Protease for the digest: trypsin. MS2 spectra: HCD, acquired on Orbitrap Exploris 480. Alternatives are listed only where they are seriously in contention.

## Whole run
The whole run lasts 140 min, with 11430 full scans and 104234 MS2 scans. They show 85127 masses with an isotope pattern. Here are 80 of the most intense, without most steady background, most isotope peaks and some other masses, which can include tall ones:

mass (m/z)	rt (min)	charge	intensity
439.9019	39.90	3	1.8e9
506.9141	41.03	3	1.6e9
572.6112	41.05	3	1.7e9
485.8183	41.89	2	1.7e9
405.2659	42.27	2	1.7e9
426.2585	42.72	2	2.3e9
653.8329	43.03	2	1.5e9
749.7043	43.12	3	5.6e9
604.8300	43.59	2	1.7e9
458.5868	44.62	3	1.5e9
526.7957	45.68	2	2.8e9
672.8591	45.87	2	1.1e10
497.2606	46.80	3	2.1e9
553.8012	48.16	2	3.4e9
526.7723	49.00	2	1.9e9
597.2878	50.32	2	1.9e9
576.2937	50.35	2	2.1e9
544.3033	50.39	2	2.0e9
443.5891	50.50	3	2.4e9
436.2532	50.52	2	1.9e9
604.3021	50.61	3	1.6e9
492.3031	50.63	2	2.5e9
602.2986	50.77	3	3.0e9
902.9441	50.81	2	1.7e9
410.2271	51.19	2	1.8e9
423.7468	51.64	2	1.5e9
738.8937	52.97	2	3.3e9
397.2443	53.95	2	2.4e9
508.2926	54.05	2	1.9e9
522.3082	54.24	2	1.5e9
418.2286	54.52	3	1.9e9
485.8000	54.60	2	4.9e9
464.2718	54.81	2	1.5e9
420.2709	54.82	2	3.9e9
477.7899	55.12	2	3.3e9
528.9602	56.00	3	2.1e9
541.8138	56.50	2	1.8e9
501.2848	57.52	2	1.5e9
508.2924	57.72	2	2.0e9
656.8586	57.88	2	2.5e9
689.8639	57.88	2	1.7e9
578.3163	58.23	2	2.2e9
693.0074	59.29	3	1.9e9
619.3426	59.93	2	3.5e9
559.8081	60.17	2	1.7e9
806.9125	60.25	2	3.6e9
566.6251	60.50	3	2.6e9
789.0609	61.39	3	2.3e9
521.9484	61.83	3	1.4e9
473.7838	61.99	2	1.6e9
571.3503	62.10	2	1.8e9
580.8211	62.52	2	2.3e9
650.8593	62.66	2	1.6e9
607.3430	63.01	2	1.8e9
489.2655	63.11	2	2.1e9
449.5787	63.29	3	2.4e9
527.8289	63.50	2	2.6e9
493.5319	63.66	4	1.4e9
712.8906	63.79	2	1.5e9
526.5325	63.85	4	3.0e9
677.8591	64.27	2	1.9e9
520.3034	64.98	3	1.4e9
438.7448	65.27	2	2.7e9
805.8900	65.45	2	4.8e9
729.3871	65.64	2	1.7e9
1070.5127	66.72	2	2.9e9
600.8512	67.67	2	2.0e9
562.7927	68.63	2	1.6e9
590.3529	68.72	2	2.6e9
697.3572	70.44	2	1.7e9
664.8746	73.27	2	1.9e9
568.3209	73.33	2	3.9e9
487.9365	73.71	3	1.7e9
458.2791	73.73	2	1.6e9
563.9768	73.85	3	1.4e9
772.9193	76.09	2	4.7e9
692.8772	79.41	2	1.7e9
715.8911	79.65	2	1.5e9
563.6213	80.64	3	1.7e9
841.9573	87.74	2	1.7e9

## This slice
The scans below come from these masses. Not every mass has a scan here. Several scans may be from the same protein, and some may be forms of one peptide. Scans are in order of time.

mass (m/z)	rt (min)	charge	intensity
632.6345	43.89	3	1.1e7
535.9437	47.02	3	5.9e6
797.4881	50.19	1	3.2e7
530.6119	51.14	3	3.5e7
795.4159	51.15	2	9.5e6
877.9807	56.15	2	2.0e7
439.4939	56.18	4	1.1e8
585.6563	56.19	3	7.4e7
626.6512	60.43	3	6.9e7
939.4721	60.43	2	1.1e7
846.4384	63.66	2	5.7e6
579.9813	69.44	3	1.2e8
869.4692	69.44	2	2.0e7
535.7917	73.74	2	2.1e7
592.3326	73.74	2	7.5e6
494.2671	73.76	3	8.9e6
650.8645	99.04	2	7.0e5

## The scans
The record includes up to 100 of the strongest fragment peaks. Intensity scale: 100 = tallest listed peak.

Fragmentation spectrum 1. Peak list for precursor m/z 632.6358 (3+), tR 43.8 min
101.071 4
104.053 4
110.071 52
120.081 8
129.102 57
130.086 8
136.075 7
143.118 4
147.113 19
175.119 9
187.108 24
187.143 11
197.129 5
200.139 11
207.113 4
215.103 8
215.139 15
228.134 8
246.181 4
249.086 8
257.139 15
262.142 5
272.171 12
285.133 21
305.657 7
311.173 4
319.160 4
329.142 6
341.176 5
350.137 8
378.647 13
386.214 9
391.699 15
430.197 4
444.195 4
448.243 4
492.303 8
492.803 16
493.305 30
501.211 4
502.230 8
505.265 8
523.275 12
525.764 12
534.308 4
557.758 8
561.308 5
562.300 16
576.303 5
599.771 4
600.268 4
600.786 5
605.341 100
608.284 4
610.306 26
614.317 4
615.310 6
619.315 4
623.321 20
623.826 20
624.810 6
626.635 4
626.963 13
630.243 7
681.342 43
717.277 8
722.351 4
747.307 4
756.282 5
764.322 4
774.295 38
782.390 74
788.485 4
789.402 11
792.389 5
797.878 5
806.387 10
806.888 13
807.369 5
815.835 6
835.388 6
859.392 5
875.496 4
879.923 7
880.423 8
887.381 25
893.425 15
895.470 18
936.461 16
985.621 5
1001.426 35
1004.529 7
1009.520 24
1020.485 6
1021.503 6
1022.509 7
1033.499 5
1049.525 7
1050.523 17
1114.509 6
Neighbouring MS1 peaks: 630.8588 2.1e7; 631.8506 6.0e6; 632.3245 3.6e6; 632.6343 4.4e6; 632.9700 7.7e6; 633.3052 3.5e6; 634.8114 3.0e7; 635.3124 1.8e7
Candidates:
1. HFGC(cam)QSGINITASHNPR: 99%
Protein: Phospho-sugar mutase (DWX27_08045, A0AAQ0LQ34, Bacteroides intestinalis)
Interpreted peaks:
175.119,y1
272.171,y2
386.214,y3
523.275,y4
262.142,y4^2
610.306,y5
305.657,y5^2
681.342,y6
341.176,y6^2
782.390,y7
391.699,y7^2
895.470,y8
448.243,y8^2
1009.520,y9
505.265,y9^2
806.387,y15^2
879.923,y16^2
285.133,b2
630.243,b5
717.277,b6
774.295,b7
887.381,b8
444.195,b8^2
1001.426,b9
501.211,b9^2
1114.509,b10
557.758,b10^2
608.284,b11^2
797.878,y15-17^2
350.137,b6-18^2
756.282,b7-18
378.647,b7-18^2
599.771,b11-17^2
257.139,a2
859.392,a8
626.635,parent-18^3
626.963,parent-17^3
187.143,internal IT-28
197.129,internal IT-18
200.139,internal IN-28
215.139,internal IT
228.134,internal IN
101.071,imm Q
110.071,imm H
120.081,imm F
600.268,b11-17^2+i
806.888,y15^2+i
880.423,y16^2+i

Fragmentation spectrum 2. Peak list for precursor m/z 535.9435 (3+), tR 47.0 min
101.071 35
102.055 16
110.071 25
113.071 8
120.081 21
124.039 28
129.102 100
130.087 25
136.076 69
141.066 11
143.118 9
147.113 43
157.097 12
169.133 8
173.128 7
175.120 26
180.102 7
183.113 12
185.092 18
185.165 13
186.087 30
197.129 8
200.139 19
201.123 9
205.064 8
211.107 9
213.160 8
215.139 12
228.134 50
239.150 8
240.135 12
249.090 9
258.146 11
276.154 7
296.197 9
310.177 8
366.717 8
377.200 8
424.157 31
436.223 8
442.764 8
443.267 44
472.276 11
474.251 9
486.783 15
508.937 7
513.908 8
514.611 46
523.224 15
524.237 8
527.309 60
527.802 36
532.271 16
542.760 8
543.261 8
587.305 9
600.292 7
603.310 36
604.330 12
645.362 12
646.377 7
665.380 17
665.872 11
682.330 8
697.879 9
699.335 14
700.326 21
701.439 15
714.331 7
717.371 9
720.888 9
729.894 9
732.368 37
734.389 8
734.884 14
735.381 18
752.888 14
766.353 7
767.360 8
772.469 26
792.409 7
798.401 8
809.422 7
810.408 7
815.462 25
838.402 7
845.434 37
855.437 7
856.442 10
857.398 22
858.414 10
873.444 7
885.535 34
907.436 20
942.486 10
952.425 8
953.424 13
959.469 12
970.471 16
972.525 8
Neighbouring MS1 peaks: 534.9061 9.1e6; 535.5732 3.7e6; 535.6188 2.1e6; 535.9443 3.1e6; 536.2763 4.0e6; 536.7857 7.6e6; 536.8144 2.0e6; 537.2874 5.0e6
Candidates:
1. M(ox)ENQELIKQVTEK: 90%
Protein: Phospho-sugar mutase (DWX27_08045, A0AAQ0LQ34, Bacteroides intestinalis)
Interpreted peaks:
147.113,y1
276.154,y2
377.200,y3
604.330,y5
366.717,y6^2
665.380,y11^2
729.894,y12^2
129.102,y1-18
130.087,y1-17
258.146,y2-18
180.102,y3-18^2
587.305,y5-17
720.888,y12-18^2
249.090,a2
514.611,parent-64^3
101.071,imm Q
102.055,imm E

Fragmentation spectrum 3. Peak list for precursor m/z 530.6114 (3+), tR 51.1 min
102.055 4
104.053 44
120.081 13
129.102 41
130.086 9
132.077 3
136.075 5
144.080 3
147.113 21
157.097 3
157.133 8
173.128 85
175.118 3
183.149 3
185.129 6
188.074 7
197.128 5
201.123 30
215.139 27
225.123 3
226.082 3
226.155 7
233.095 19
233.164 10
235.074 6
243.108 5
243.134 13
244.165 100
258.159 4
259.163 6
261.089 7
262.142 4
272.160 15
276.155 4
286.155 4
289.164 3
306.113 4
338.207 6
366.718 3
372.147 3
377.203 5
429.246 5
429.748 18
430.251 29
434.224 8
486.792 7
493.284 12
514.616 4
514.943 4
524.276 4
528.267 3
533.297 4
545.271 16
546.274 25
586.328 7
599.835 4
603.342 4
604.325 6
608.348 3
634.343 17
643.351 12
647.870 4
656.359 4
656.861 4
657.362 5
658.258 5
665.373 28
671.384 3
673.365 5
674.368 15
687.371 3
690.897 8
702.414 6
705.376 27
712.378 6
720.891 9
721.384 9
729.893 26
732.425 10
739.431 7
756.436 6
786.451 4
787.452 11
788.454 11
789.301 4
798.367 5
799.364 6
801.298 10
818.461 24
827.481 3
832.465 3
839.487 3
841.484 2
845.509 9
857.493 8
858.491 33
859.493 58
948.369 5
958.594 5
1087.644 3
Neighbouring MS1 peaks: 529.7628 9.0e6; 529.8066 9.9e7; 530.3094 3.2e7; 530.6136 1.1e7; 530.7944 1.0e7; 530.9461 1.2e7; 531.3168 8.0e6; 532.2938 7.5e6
Against scan 2, this peptide measures about 16.00 Da lighter. Recurring here: scan 2's y1, y2, y3, y5, y6^2, y11^2 and y12^2.
Candidates:
1. MENQELIKQVTEK: 99%
Protein: Phospho-sugar mutase (DWX27_08045, A0AAQ0LQ34, Bacteroides intestinalis)
Interpreted peaks:
147.113,y1
276.155,y2
377.203,y3
604.325,y5
732.425,y6
366.718,y6^2
845.509,y7
958.594,y8
1087.644,y9
608.348,y10^2
665.373,y11^2
729.893,y12^2
261.089,b2
129.102,y1-18
130.086,y1-17
599.835,y10-17^2
656.861,y11-17^2
720.891,y12-18^2
721.384,y12-17^2
233.095,a2
102.055,imm E
104.053,imm M
657.362,y11-17^2+i
Likely co-fragmented peptide: SIAIKPWDK/2 at m/z 529.31, with b2 201.123, y2 262.142, b3 272.160, y4 545.271, y5 673.365, y6 786.451, y7 857.493

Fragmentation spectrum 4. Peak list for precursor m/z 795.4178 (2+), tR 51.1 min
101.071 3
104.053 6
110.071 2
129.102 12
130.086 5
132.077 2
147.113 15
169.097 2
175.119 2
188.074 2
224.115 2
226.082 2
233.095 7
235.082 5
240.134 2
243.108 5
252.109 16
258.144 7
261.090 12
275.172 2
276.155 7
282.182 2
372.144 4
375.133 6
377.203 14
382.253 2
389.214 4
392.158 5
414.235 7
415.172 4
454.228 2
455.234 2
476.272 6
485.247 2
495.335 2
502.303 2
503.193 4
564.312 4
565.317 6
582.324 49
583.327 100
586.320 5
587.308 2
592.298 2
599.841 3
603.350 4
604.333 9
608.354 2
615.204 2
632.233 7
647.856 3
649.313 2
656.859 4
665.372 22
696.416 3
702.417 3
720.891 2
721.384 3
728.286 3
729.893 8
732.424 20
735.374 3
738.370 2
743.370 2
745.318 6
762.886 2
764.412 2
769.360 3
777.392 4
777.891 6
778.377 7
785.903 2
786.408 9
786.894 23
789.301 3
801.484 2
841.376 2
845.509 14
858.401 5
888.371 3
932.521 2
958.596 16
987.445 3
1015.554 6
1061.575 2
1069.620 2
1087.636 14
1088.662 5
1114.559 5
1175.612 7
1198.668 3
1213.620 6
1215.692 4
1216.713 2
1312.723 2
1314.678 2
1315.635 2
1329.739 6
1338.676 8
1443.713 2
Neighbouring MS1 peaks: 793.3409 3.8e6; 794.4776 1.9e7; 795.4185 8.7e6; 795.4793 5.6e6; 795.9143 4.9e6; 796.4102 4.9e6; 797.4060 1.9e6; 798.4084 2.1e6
Same neutral mass as scan 3, in a different charge state and at about the same time. The peaks in common include scan 3's y5, y6, y7, y8, y9, y10^2, y11^2 and y12^2.
Candidates:
1. MENQELIKQVTEK: 99%
Protein: Phospho-sugar mutase (DWX27_08045, A0AAQ0LQ34, Bacteroides intestinalis)
Interpreted peaks:
147.113,y1
276.155,y2
377.203,y3
476.272,y4
604.333,y5
732.424,y6
845.509,y7
958.596,y8
1087.636,y9
1215.692,y10
608.354,y10^2
1329.739,y11
665.372,y11^2
729.893,y12^2
261.090,b2
375.133,b3
503.193,b4
632.233,b5
745.318,b6
858.401,b7
1114.559,b9
1213.620,b10
1314.678,b11
1443.713,b12
129.102,y1-18
130.086,y1-17
258.144,y2-18
586.320,y5-18
587.308,y5-17
1069.620,y9-18
1198.668,y10-17
599.841,y10-17^2
656.859,y11-17^2
720.891,y12-18^2
721.384,y12-17^2
615.204,b5-17
728.286,b6-17
841.376,b7-17
233.095,a2
786.408,parent-18^2
786.894,parent-17^2
243.108,internal NQ
101.071,imm Q
104.053,imm M

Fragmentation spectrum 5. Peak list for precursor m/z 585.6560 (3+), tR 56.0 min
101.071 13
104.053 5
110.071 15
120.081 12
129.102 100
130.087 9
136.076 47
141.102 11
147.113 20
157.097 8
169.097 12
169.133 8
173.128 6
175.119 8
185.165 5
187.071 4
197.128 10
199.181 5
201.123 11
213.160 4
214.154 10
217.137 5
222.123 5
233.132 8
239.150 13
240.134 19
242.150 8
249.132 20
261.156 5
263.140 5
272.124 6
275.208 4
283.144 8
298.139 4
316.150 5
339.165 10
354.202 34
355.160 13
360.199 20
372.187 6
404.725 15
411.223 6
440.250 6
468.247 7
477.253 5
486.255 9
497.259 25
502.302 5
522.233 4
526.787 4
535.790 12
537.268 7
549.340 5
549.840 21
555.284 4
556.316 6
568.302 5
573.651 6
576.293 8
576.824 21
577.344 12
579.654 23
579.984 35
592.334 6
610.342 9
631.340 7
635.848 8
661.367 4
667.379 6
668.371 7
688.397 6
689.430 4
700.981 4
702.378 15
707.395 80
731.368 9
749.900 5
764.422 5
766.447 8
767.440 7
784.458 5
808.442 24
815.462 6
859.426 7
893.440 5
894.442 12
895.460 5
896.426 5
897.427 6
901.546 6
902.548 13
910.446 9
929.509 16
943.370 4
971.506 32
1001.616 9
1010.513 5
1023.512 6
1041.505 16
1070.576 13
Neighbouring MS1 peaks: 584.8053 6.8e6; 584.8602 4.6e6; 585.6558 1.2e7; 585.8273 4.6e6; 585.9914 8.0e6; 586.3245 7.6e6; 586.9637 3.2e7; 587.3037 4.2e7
Candidates:
1. QKDLSIVYTPLHGAGR: 99%
Protein: Phospho-sugar mutase (DWX27_08045, A0AAQ0LQ34, Bacteroides intestinalis)
Interpreted peaks:
175.119,y1
360.199,y4
497.259,y5
249.132,y5^2
610.342,y6
707.395,y7
354.202,y7^2
808.442,y8
404.725,y8^2
971.506,y9
486.255,y9^2
1070.576,y10
535.790,y10^2
592.334,y11^2
635.848,y12^2
749.900,y14^2
372.187,b3
784.458,b7
477.253,y9-18^2
526.787,y10-18^2
239.150,b2-18
240.134,b2-17
120.081,b2-18^2
355.160,b3-17
468.247,b4-17
667.379,b6-18
766.447,b7-18
929.509,b8-18
101.071,a1
579.654,parent-18^3
579.984,parent-17^3
173.128,internal LS-28
185.165,internal IV-28
201.123,internal LS
213.160,internal IV
263.140,internal VY
298.139,internal DLS-18
316.150,internal DLS
110.071,imm H
136.076,imm Y

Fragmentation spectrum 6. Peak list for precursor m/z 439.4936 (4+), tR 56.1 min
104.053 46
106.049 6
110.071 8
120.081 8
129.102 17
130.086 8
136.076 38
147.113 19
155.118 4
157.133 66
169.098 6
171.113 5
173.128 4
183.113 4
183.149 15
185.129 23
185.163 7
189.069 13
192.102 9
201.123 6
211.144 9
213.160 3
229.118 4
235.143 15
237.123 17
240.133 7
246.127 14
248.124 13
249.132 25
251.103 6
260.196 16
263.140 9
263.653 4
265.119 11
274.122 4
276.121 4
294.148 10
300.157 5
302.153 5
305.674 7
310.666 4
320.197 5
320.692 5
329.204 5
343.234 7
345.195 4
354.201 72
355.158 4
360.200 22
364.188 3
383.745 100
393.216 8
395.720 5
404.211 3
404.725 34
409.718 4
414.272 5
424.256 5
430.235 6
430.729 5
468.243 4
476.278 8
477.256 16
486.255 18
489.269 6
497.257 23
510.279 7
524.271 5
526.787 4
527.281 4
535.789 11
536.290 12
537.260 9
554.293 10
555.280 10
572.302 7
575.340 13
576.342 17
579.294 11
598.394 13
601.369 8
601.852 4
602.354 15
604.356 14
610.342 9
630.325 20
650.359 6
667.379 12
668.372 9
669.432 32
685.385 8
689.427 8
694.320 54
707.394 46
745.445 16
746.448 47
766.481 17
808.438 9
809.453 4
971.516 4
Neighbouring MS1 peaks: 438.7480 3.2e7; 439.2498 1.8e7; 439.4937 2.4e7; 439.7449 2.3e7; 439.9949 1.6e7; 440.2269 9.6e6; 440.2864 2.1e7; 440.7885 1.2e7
The same neutral mass as scan 5, at another charge and at about the same time. Shared peaks include scan 5's y5^2, y6, y7, y7^2, y8, y8^2, y9^2 and y10^2.
Candidates:
1. QKDLSIVYTPLHGAGR: 99%
Protein: Phospho-sugar mutase (DWX27_08045, A0AAQ0LQ34, Bacteroides intestinalis)
Interpreted peaks:
360.200,y4
497.257,y5
249.132,y5^2
610.342,y6
305.674,y6^2
707.394,y7
354.201,y7^2
808.438,y8
404.725,y8^2
486.255,y9^2
535.789,y10^2
572.302,b5
685.385,b6
395.720,y8-18^2
526.787,y10-18^2
527.281,y10-17^2
240.133,b2-17
120.081,b2-18^2
355.158,b3-17
468.243,b4-17
554.293,b5-18
555.280,b5-17
667.379,b6-18
364.188,internal VYT
110.071,imm H
136.076,imm Y
536.290,y10^2+i
Likely co-fragmented peptide: ALDWVM(ox)K/2 at m/z 439.73, with y1 147.113, b2 185.129, y2 294.148, b3 300.157, y3 393.216, y4 579.294, y5 694.320

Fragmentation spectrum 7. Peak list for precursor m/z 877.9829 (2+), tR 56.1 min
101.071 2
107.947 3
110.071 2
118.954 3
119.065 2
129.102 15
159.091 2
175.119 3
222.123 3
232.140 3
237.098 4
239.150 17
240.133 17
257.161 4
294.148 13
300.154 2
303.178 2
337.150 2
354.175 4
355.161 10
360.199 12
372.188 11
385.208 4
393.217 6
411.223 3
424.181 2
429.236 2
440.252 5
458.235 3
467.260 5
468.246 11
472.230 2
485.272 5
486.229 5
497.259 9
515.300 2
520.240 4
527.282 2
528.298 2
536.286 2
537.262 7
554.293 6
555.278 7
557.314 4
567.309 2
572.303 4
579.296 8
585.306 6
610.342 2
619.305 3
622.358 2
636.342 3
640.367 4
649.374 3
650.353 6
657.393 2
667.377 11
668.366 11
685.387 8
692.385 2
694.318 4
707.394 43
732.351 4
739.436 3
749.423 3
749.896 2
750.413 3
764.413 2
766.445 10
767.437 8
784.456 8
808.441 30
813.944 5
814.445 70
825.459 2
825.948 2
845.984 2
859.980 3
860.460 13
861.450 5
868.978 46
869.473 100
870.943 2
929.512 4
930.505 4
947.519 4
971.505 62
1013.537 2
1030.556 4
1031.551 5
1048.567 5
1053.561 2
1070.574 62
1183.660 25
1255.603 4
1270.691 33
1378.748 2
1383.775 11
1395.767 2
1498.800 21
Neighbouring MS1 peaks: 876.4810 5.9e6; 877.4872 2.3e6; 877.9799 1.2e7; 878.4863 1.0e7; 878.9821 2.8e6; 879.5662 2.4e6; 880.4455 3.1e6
The same neutral mass as scan 5, at another charge and at about the same time. Recurring here: scan 5's y1, y4, y5, y6, y7, y8, y9 and y10.
Candidates:
1. QKDLSIVYTPLHGAGR: 99%
Protein: Phospho-sugar mutase (DWX27_08045, A0AAQ0LQ34, Bacteroides intestinalis)
Interpreted peaks:
175.119,y1
232.140,y2
303.178,y3
360.199,y4
497.259,y5
610.342,y6
707.394,y7
808.441,y8
971.505,y9
1070.574,y10
1183.660,y11
1270.691,y12
1383.775,y13
692.385,y13^2
1498.800,y14
813.944,y15^2
257.161,b2
372.188,b3
485.272,b4
572.303,b5
685.387,b6
784.456,b7
947.519,b8
1048.567,b9
1395.767,b12
527.282,y10-17^2
239.150,b2-18
240.133,b2-17
354.175,b3-18
355.161,b3-17
467.260,b4-18
468.246,b4-17
554.293,b5-18
555.278,b5-17
667.377,b6-18
668.366,b6-17
766.445,b7-18
929.512,b8-18
1030.556,b9-18
1378.748,b12-17
101.071,a1
657.393,a6
868.978,parent-18^2
869.473,parent-17^2
429.236,internal DLSI
110.071,imm H
1031.551,b9-18+i

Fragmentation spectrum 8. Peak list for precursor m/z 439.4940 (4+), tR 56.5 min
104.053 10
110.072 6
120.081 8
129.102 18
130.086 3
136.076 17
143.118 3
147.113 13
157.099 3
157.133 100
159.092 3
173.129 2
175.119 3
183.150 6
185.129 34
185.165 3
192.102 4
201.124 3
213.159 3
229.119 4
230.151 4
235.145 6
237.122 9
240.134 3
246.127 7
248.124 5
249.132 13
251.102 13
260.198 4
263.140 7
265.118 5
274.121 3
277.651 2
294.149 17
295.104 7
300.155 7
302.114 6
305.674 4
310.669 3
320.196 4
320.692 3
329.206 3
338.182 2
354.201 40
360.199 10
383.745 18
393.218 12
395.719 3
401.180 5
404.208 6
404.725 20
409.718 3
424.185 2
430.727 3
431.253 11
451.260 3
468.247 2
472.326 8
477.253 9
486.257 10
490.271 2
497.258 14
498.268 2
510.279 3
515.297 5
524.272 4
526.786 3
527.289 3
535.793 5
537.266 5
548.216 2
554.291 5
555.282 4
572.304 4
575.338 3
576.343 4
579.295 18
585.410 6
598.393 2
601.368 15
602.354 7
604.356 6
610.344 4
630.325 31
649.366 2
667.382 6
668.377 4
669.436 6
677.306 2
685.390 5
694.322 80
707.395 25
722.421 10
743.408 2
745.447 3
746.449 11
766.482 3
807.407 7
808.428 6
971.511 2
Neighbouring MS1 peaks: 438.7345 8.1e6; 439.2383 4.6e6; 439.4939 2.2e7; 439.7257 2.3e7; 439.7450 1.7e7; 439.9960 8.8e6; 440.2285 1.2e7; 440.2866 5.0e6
The same neutral mass as scan 5, in a different charge state and at about the same time. Shared peaks include that scan's y5^2, y6, y7, y7^2, y8^2, y9, y9^2 and y10^2.
Candidates:
1. QKDLSIVYTPLHGAGR: 99%
Protein: Phospho-sugar mutase (DWX27_08045, A0AAQ0LQ34, Bacteroides intestinalis)
Interpreted peaks:
175.119,y1
360.199,y4
497.258,y5
249.132,y5^2
610.344,y6
305.674,y6^2
707.395,y7
354.201,y7^2
404.725,y8^2
971.511,y9
486.257,y9^2
535.793,y10^2
572.304,b5
685.390,b6
395.719,y8-18^2
477.253,y9-18^2
526.786,y10-18^2
240.134,b2-17
120.081,b2-18^2
468.247,b4-17
554.291,b5-18
555.282,b5-17
277.651,b5-18^2
667.382,b6-18
110.072,imm H
136.076,imm Y
527.289,y10-18^2+i
Likely co-fragmented peptide: ALDWVM(ox)K/2 at m/z 439.73, with y1 147.113, b2 185.129, y2 294.149, b3 300.155, y3 393.218, y4 579.295, y5 694.322, y6 807.407

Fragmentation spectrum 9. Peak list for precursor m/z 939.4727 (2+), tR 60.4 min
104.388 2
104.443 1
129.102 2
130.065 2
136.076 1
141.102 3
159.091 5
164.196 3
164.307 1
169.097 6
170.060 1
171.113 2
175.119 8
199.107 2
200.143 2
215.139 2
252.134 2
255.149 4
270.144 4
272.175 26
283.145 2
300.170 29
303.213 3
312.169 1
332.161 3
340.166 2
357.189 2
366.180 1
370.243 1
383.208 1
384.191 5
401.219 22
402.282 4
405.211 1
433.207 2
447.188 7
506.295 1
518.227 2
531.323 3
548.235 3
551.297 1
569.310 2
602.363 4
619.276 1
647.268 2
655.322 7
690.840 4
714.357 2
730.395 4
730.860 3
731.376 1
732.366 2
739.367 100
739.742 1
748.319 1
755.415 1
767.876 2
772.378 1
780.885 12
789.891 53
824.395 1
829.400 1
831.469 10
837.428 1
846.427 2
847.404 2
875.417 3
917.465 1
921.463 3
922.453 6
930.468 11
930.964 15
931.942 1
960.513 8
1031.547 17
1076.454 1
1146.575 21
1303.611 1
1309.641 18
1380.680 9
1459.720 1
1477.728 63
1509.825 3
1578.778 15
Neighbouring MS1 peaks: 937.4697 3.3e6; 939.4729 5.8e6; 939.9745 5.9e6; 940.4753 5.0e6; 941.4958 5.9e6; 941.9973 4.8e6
Candidates:
1. WLTPAYDAETQAEVKR: 99%
Protein: Phospho-sugar mutase (DWX27_08045, A0AAQ0LQ34, Bacteroides intestinalis)
Interpreted peaks:
175.119,y1
303.213,y2
402.282,y3
531.323,y4
602.363,y5
831.469,y7
960.513,y8
1031.547,y9
1146.575,y10
1309.641,y11
655.322,y11^2
1380.680,y12
690.840,y12^2
1477.728,y13
739.367,y13^2
1578.778,y14
789.891,y14^2
846.427,y15^2
300.170,b2
401.219,b3
569.310,b5
732.366,b6
847.404,b7
1459.720,y13-18
730.860,y13-17^2
780.885,y14-18^2
837.428,y15-18^2
383.208,b3-18
551.297,b5-18
714.357,b6-18
272.175,a2
930.468,parent-18^2
930.964,parent-17^2
141.102,internal PA-28
169.097,internal PA
171.113,internal TP-28
199.107,internal TP
215.139,internal LT
252.134,internal TPA-18
270.144,internal TPA
332.161,internal PAY
433.207,internal TPAY
447.188,internal PAYD
518.227,internal PAYDA
647.268,internal PAYDAE
136.076,imm Y
159.091,imm W

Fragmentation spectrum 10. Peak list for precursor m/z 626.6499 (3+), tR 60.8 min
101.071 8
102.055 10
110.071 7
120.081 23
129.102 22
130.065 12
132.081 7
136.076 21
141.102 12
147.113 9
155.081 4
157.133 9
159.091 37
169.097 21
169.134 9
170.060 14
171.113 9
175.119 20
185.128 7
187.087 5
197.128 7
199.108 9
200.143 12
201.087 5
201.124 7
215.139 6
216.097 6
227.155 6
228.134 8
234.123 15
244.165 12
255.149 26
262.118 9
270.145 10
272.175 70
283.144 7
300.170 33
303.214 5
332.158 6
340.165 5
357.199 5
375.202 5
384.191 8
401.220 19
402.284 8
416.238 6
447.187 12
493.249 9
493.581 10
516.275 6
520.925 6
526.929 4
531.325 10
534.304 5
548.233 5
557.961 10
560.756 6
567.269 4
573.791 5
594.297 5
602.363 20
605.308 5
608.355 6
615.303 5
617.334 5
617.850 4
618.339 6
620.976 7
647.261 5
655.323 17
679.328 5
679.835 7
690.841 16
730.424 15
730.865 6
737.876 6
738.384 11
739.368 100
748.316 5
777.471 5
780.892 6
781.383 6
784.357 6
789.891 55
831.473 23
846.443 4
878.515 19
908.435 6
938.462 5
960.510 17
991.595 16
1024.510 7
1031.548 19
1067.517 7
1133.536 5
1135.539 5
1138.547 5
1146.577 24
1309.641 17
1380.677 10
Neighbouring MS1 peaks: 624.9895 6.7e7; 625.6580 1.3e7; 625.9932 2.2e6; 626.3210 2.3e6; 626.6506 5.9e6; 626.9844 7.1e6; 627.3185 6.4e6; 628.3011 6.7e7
The same neutral mass as scan 9, in a different charge state and at about the same time. Recurring here: that scan's y9, y10, y11, y11^2, y12, y12^2, y13^2 and y14^2.
Candidates:
1. WLTPAYDAETQAEVKR: 99%
Protein: Phospho-sugar mutase (DWX27_08045, A0AAQ0LQ34, Bacteroides intestinalis)
Interpreted peaks:
175.119,y1
303.214,y2
402.284,y3
531.325,y4
602.363,y5
730.424,y6
831.473,y7
416.238,y7^2
960.510,y8
1031.548,y9
516.275,y9^2
1146.577,y10
573.791,y10^2
1309.641,y11
655.323,y11^2
1380.677,y12
690.841,y12^2
739.368,y13^2
493.249,y13^3
789.891,y14^2
526.929,y14^3
300.170,b2
401.220,b3
357.199,y6-17^2
780.892,y14-18^2
781.383,y14-17^2
272.175,a2
620.976,parent-17^3
141.102,internal PA-28
169.097,internal PA
171.113,internal TP-28
197.128,internal LT-18
199.108,internal TP
201.087,internal AE
215.139,internal LT
270.145,internal TPA
332.158,internal PAY
447.187,internal PAYD
101.071,imm Q
102.055,imm E
136.076,imm Y
159.091,imm W
493.581,y13^3+i

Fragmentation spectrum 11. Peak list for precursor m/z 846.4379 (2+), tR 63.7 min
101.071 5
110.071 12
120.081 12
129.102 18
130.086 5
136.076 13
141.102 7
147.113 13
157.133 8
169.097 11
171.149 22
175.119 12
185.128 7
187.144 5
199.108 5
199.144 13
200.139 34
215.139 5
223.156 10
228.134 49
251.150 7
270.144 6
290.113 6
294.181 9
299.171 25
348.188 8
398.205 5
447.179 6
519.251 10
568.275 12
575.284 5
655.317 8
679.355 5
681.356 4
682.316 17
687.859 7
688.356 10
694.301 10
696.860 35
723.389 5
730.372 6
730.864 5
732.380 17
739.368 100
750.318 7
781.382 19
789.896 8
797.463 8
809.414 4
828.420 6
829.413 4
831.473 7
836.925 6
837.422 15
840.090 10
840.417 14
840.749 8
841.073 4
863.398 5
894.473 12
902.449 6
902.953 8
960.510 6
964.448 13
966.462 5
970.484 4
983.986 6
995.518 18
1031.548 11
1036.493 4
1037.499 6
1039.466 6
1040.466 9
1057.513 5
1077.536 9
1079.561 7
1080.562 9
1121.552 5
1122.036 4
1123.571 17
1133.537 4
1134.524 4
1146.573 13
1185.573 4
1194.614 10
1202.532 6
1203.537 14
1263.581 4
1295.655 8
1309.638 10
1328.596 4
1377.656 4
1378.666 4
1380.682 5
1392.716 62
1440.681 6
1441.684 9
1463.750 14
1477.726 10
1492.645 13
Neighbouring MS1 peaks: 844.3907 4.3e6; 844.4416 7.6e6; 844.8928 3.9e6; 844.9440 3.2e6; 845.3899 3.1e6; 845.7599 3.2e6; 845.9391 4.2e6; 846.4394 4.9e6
Against scan 10, the neutral mass is about 186.07 Da lighter. The peaks in common include that scan's y8, y9, y10, y11, y11^2, y12, y13^2 and y14^2.
Candidates:
1. LTPAYDAETQAEVKR: 99%
Protein: Phospho-sugar mutase (DWX27_08045, A0AAQ0LQ34, Bacteroides intestinalis)
Interpreted peaks:
175.119,y1
831.473,y7
960.510,y8
1031.548,y9
1146.573,y10
1309.638,y11
655.317,y11^2
1380.682,y12
1477.726,y13
739.368,y13^2
789.896,y14^2
215.139,b2
781.382,y14-17^2
294.181,b3-18
187.144,a2
837.422,parent-18^2
270.144,internal TPA
101.071,imm Q
136.076,imm Y
Likely co-fragmented peptide: NIAPTAQTIVYGSEAR/2 at m/z 845.94, with b2 228.134, b3 299.171, y5 519.251, y6 682.316, y8 894.473, y9 995.518, y10 1123.571, y11 1194.614, y12 1295.655, y13 1392.716, y14 1463.750

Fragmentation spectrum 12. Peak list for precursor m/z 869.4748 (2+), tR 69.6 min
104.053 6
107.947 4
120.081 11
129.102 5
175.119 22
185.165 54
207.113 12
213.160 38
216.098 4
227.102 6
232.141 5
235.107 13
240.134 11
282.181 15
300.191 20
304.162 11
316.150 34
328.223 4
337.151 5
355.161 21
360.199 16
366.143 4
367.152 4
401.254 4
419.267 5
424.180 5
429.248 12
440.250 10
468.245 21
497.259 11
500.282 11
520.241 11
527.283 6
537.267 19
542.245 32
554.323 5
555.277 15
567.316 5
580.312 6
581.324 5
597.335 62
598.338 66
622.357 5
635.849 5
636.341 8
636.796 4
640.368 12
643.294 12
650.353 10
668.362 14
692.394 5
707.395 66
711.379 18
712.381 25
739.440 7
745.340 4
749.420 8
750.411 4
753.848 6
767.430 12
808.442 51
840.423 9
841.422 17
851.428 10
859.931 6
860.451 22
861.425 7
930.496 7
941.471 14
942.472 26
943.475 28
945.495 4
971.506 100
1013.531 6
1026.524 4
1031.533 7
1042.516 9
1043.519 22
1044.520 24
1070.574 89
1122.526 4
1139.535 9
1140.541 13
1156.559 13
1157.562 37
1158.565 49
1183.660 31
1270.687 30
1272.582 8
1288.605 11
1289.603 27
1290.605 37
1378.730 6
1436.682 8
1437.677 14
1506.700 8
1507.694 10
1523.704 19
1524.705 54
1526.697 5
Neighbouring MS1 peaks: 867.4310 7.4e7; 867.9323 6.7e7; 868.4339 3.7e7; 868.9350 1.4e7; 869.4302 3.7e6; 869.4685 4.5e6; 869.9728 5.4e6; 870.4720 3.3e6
Relative to scan 6, the neutral mass is about 17.01 Da lighter. The peaks in common include scan 6's y4, y5, y7 and y8. Shifted by that mass: scan 6's b6 to 668.362.
Candidates:
1. (pyro)-QKDLSIVYTPLHGAGR: 90%
Protein: Phospho-sugar mutase (DWX27_08045, A0AAQ0LQ34, Bacteroides intestinalis)
Interpreted peaks:
175.119,y1
232.141,y2
360.199,y4
497.259,y5
707.395,y7
808.442,y8
971.506,y9
1070.574,y10
1183.660,y11
1270.687,y12
635.849,y12^2
692.394,y13^2
240.134,b2
355.161,b3
468.245,b4
555.277,b5
668.362,b6
767.430,b7
930.496,b8
1031.533,b9
1378.730,b12
527.283,y10-17^2
337.151,b3-18
537.267,b5-18
650.353,b6-18
749.420,b7-18
1013.531,b9-18
440.250,a4
640.368,a6
739.440,a7
282.181,internal SIV-18
300.191,internal SIV
316.150,internal DLS

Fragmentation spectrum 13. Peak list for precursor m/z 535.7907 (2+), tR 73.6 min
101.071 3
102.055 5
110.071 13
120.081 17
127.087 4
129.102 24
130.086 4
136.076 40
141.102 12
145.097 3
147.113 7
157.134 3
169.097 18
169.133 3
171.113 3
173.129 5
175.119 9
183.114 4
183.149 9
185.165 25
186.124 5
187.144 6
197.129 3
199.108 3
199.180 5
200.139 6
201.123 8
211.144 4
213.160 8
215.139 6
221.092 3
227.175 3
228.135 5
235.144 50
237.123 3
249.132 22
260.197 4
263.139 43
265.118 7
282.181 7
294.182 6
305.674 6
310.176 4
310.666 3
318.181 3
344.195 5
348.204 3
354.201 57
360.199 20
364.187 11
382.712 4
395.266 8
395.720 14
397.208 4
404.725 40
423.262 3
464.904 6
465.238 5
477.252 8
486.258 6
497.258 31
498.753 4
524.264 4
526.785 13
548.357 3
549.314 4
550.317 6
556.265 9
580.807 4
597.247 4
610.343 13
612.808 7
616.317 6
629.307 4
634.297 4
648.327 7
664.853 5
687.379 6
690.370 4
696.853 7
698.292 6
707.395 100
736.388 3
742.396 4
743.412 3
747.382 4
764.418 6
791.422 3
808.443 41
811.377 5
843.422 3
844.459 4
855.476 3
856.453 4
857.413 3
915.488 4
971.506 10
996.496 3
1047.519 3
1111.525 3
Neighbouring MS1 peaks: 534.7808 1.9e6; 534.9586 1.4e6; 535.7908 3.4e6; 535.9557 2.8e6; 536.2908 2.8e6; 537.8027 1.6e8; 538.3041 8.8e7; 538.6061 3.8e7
Compared with scan 6, the neutral mass is about 684.38 Da lighter. The peaks in common include scan 6's y5^2, y6, y6^2, y7, y7^2, y8, y8^2 and y9^2.
Candidates:
1. VYTPLHGAGR: 99%
Protein: Phospho-sugar mutase (DWX27_08045, A0AAQ0LQ34, Bacteroides intestinalis)
Interpreted peaks:
175.119,y1
360.199,y4
497.258,y5
249.132,y5^2
610.343,y6
305.674,y6^2
707.395,y7
354.201,y7^2
808.443,y8
404.725,y8^2
971.506,y9
486.258,y9^2
263.139,b2
364.187,b3
690.370,y7-17
791.422,y8-17
395.720,y8-18^2
477.252,y9-18^2
235.144,a2
526.785,parent-18^2
171.113,internal TP-28
183.149,internal PL-28
199.108,internal TP
211.144,internal PL
237.123,internal YT-28
265.118,internal YT
348.204,internal PLH
110.071,imm H
136.076,imm Y

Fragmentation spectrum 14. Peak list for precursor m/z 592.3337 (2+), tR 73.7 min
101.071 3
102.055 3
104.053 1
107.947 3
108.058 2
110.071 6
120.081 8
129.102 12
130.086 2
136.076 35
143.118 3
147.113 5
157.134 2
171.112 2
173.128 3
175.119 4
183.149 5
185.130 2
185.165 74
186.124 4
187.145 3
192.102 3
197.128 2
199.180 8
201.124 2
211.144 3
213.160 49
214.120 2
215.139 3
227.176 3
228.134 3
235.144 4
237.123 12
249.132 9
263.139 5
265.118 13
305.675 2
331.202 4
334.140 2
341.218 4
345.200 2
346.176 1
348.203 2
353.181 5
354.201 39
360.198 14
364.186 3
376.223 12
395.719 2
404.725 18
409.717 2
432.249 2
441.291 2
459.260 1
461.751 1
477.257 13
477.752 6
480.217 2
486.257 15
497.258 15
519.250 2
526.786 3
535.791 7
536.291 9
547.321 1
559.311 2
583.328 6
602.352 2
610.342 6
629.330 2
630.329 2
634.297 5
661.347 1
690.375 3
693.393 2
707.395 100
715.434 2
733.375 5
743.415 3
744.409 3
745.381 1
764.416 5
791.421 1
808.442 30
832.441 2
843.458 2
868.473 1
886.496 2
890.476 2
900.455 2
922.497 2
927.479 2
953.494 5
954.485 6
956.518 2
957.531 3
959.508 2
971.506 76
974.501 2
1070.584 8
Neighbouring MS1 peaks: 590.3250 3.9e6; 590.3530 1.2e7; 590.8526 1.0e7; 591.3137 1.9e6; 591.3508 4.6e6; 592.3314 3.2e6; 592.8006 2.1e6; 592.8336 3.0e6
Relative to scan 13, this peptide measures about 113.09 Da heavier. The two peak together, so the shorter may have broken off the longer in the ion source. Shared peaks include that scan's y6, y6^2, y7, y7^2, y8, y8^2, y9 and y9^2. Shifted by that mass: that scan's b2 to 376.223 (b3 here).
Candidates:
1. IVYTPLHGAGR: 99%
Protein: Phospho-sugar mutase (DWX27_08045, A0AAQ0LQ34, Bacteroides intestinalis)
Interpreted peaks:
175.119,y1
360.198,y4
497.258,y5
249.132,y5^2
610.342,y6
305.675,y6^2
707.395,y7
354.201,y7^2
808.442,y8
404.725,y8^2
971.506,y9
486.257,y9^2
535.791,y10^2
213.160,b2
376.223,b3
791.421,y8-17
395.719,y8-18^2
953.494,y9-18
954.485,y9-17
526.786,y10-18^2
459.260,b4-18
185.165,a2
583.328,parent-18^2
183.149,internal PL-28
211.144,internal PL
235.144,internal VY-28
237.123,internal YT-28
263.139,internal VY
265.118,internal YT
346.176,internal VYT-18
348.203,internal PLH
364.186,internal VYT
110.071,imm H
136.076,imm Y
536.291,y10^2+i

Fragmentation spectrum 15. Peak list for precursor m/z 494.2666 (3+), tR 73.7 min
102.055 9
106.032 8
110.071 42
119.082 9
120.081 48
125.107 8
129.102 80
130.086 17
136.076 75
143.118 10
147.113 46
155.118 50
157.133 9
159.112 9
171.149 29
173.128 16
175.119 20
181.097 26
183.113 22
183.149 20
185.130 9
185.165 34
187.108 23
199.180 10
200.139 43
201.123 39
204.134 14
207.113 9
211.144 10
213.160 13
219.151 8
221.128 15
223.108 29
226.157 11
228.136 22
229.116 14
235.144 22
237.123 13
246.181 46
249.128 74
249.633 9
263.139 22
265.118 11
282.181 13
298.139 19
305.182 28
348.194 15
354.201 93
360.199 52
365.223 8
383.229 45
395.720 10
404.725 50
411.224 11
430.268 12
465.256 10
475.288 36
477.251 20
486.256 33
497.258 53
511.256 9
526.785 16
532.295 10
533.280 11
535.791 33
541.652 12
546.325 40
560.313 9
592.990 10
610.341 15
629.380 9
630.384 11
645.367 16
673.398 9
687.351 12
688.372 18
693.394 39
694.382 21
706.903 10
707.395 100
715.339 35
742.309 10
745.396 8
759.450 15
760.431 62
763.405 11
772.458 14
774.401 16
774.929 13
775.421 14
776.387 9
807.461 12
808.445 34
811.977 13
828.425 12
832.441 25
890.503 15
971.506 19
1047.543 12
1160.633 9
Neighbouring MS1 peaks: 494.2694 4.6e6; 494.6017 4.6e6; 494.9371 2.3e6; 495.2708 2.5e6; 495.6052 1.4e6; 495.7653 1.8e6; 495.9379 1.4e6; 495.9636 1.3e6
Against scan 6, this peptide measures about 274.17 Da lighter. The peaks in common include that scan's y5, y6, y7, y7^2, y8, y8^2, y9^2 and y10^2. Shifted by that mass: scan 6's b5 to 298.139 (b3 here), b6 to 411.224 (b4 here).
Candidates:
1. DLS(-h2o)IVYTPLHGAGR: 70%
2. D(-h2o)LSIVYTPLHGAGR: 15%
Protein: Phospho-sugar mutase (DWX27_08045, A0AAQ0LQ34, Bacteroides intestinalis)
Interpreted peaks for the leading candidate:
175.119,y1
360.199,y4
497.258,y5
610.341,y6
707.395,y7
354.201,y7^2
808.445,y8
404.725,y8^2
971.506,y9
486.256,y9^2
535.791,y10^2
229.116,b2
298.139,b3
411.224,b4
774.401,b7
395.720,y8-18^2
477.251,y9-18^2
526.785,y10-18^2
201.123,a2
383.229,a4
282.181,internal S(-h2o)IV
533.280,internal PLHGAG
110.071,imm H
136.076,imm Y

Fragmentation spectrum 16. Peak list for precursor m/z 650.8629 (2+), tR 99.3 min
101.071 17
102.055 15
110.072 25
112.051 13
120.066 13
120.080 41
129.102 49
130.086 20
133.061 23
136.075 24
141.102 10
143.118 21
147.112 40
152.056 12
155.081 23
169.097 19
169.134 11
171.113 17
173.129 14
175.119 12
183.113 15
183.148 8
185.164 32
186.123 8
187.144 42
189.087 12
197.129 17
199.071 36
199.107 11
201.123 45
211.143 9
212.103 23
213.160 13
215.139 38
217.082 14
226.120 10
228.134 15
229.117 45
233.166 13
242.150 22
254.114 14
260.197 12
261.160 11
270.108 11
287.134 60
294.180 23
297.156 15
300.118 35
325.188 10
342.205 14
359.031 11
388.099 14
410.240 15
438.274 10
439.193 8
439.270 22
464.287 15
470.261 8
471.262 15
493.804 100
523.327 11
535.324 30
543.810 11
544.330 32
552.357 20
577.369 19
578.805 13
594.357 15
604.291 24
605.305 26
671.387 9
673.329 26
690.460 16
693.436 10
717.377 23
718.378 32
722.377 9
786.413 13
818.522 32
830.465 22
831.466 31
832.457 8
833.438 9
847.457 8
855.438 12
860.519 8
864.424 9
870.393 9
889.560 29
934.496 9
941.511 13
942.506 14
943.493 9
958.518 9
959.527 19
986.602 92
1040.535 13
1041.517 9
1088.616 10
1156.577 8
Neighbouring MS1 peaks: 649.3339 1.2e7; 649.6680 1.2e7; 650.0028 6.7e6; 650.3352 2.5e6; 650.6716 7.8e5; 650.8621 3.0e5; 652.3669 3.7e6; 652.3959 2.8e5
Candidates:
1. DLIQIIGADVDK selected as M+1: 90%
Protein: Phospho-sugar mutase (DWX27_08045, A0AAQ0LQ34, Bacteroides intestinalis)
Interpreted peaks:
147.112,y1
604.291,y6
717.377,y7
830.465,y8
958.518,y9
229.117,b2
342.205,b3
470.261,b4
129.102,y1-18
130.086,y1-17
201.123,a2
101.071,imm Q
718.378,y7+i
831.466,y8+i
959.527,y9+i

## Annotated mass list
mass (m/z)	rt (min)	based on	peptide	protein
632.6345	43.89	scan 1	HFGC(cam)QSGINITASHNPR	Phospho-sugar mutase (A0AAQ0LQ34)
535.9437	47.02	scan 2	M(ox)ENQELIKQVTEK	Phospho-sugar mutase (A0AAQ0LQ34)
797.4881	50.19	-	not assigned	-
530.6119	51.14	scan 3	MENQELIKQVTEK	Phospho-sugar mutase (A0AAQ0LQ34)
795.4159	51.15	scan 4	MENQELIKQVTEK	Phospho-sugar mutase (A0AAQ0LQ34)
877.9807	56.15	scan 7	QKDLSIVYTPLHGAGR	Phospho-sugar mutase (A0AAQ0LQ34)
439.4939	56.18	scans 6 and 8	QKDLSIVYTPLHGAGR	Phospho-sugar mutase (A0AAQ0LQ34)
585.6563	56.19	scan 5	QKDLSIVYTPLHGAGR	Phospho-sugar mutase (A0AAQ0LQ34)
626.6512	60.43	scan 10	WLTPAYDAETQAEVKR	Phospho-sugar mutase (A0AAQ0LQ34)
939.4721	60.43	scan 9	WLTPAYDAETQAEVKR	Phospho-sugar mutase (A0AAQ0LQ34)
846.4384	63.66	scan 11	LTPAYDAETQAEVKR	Phospho-sugar mutase (A0AAQ0LQ34)
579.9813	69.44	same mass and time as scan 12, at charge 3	(pyro)-QKDLSIVYTPLHGAGR	Phospho-sugar mutase (A0AAQ0LQ34)
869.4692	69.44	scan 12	(pyro)-QKDLSIVYTPLHGAGR	Phospho-sugar mutase (A0AAQ0LQ34)
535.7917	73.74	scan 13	VYTPLHGAGR	Phospho-sugar mutase (A0AAQ0LQ34)
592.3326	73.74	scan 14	IVYTPLHGAGR	Phospho-sugar mutase (A0AAQ0LQ34)
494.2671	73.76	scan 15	DLS(-h2o)IVYTPLHGAGR (site uncertain)	Phospho-sugar mutase (A0AAQ0LQ34)
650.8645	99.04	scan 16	DLIQIIGADVDK selected as M+1	Phospho-sugar mutase (A0AAQ0LQ34)

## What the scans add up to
- Scans 1, 2, 3, 4, 5, 6, 7, 8, 9, 10, 11, 12, 13, 14, 15 and 16: 9 peptides of Phospho-sugar mutase (DWX27_08045, A0AAQ0LQ34, Bacteroides intestinalis). These scans cover residues 1-13, 17-32, 142-158, 200-211 and 230-245 of its 580 residues.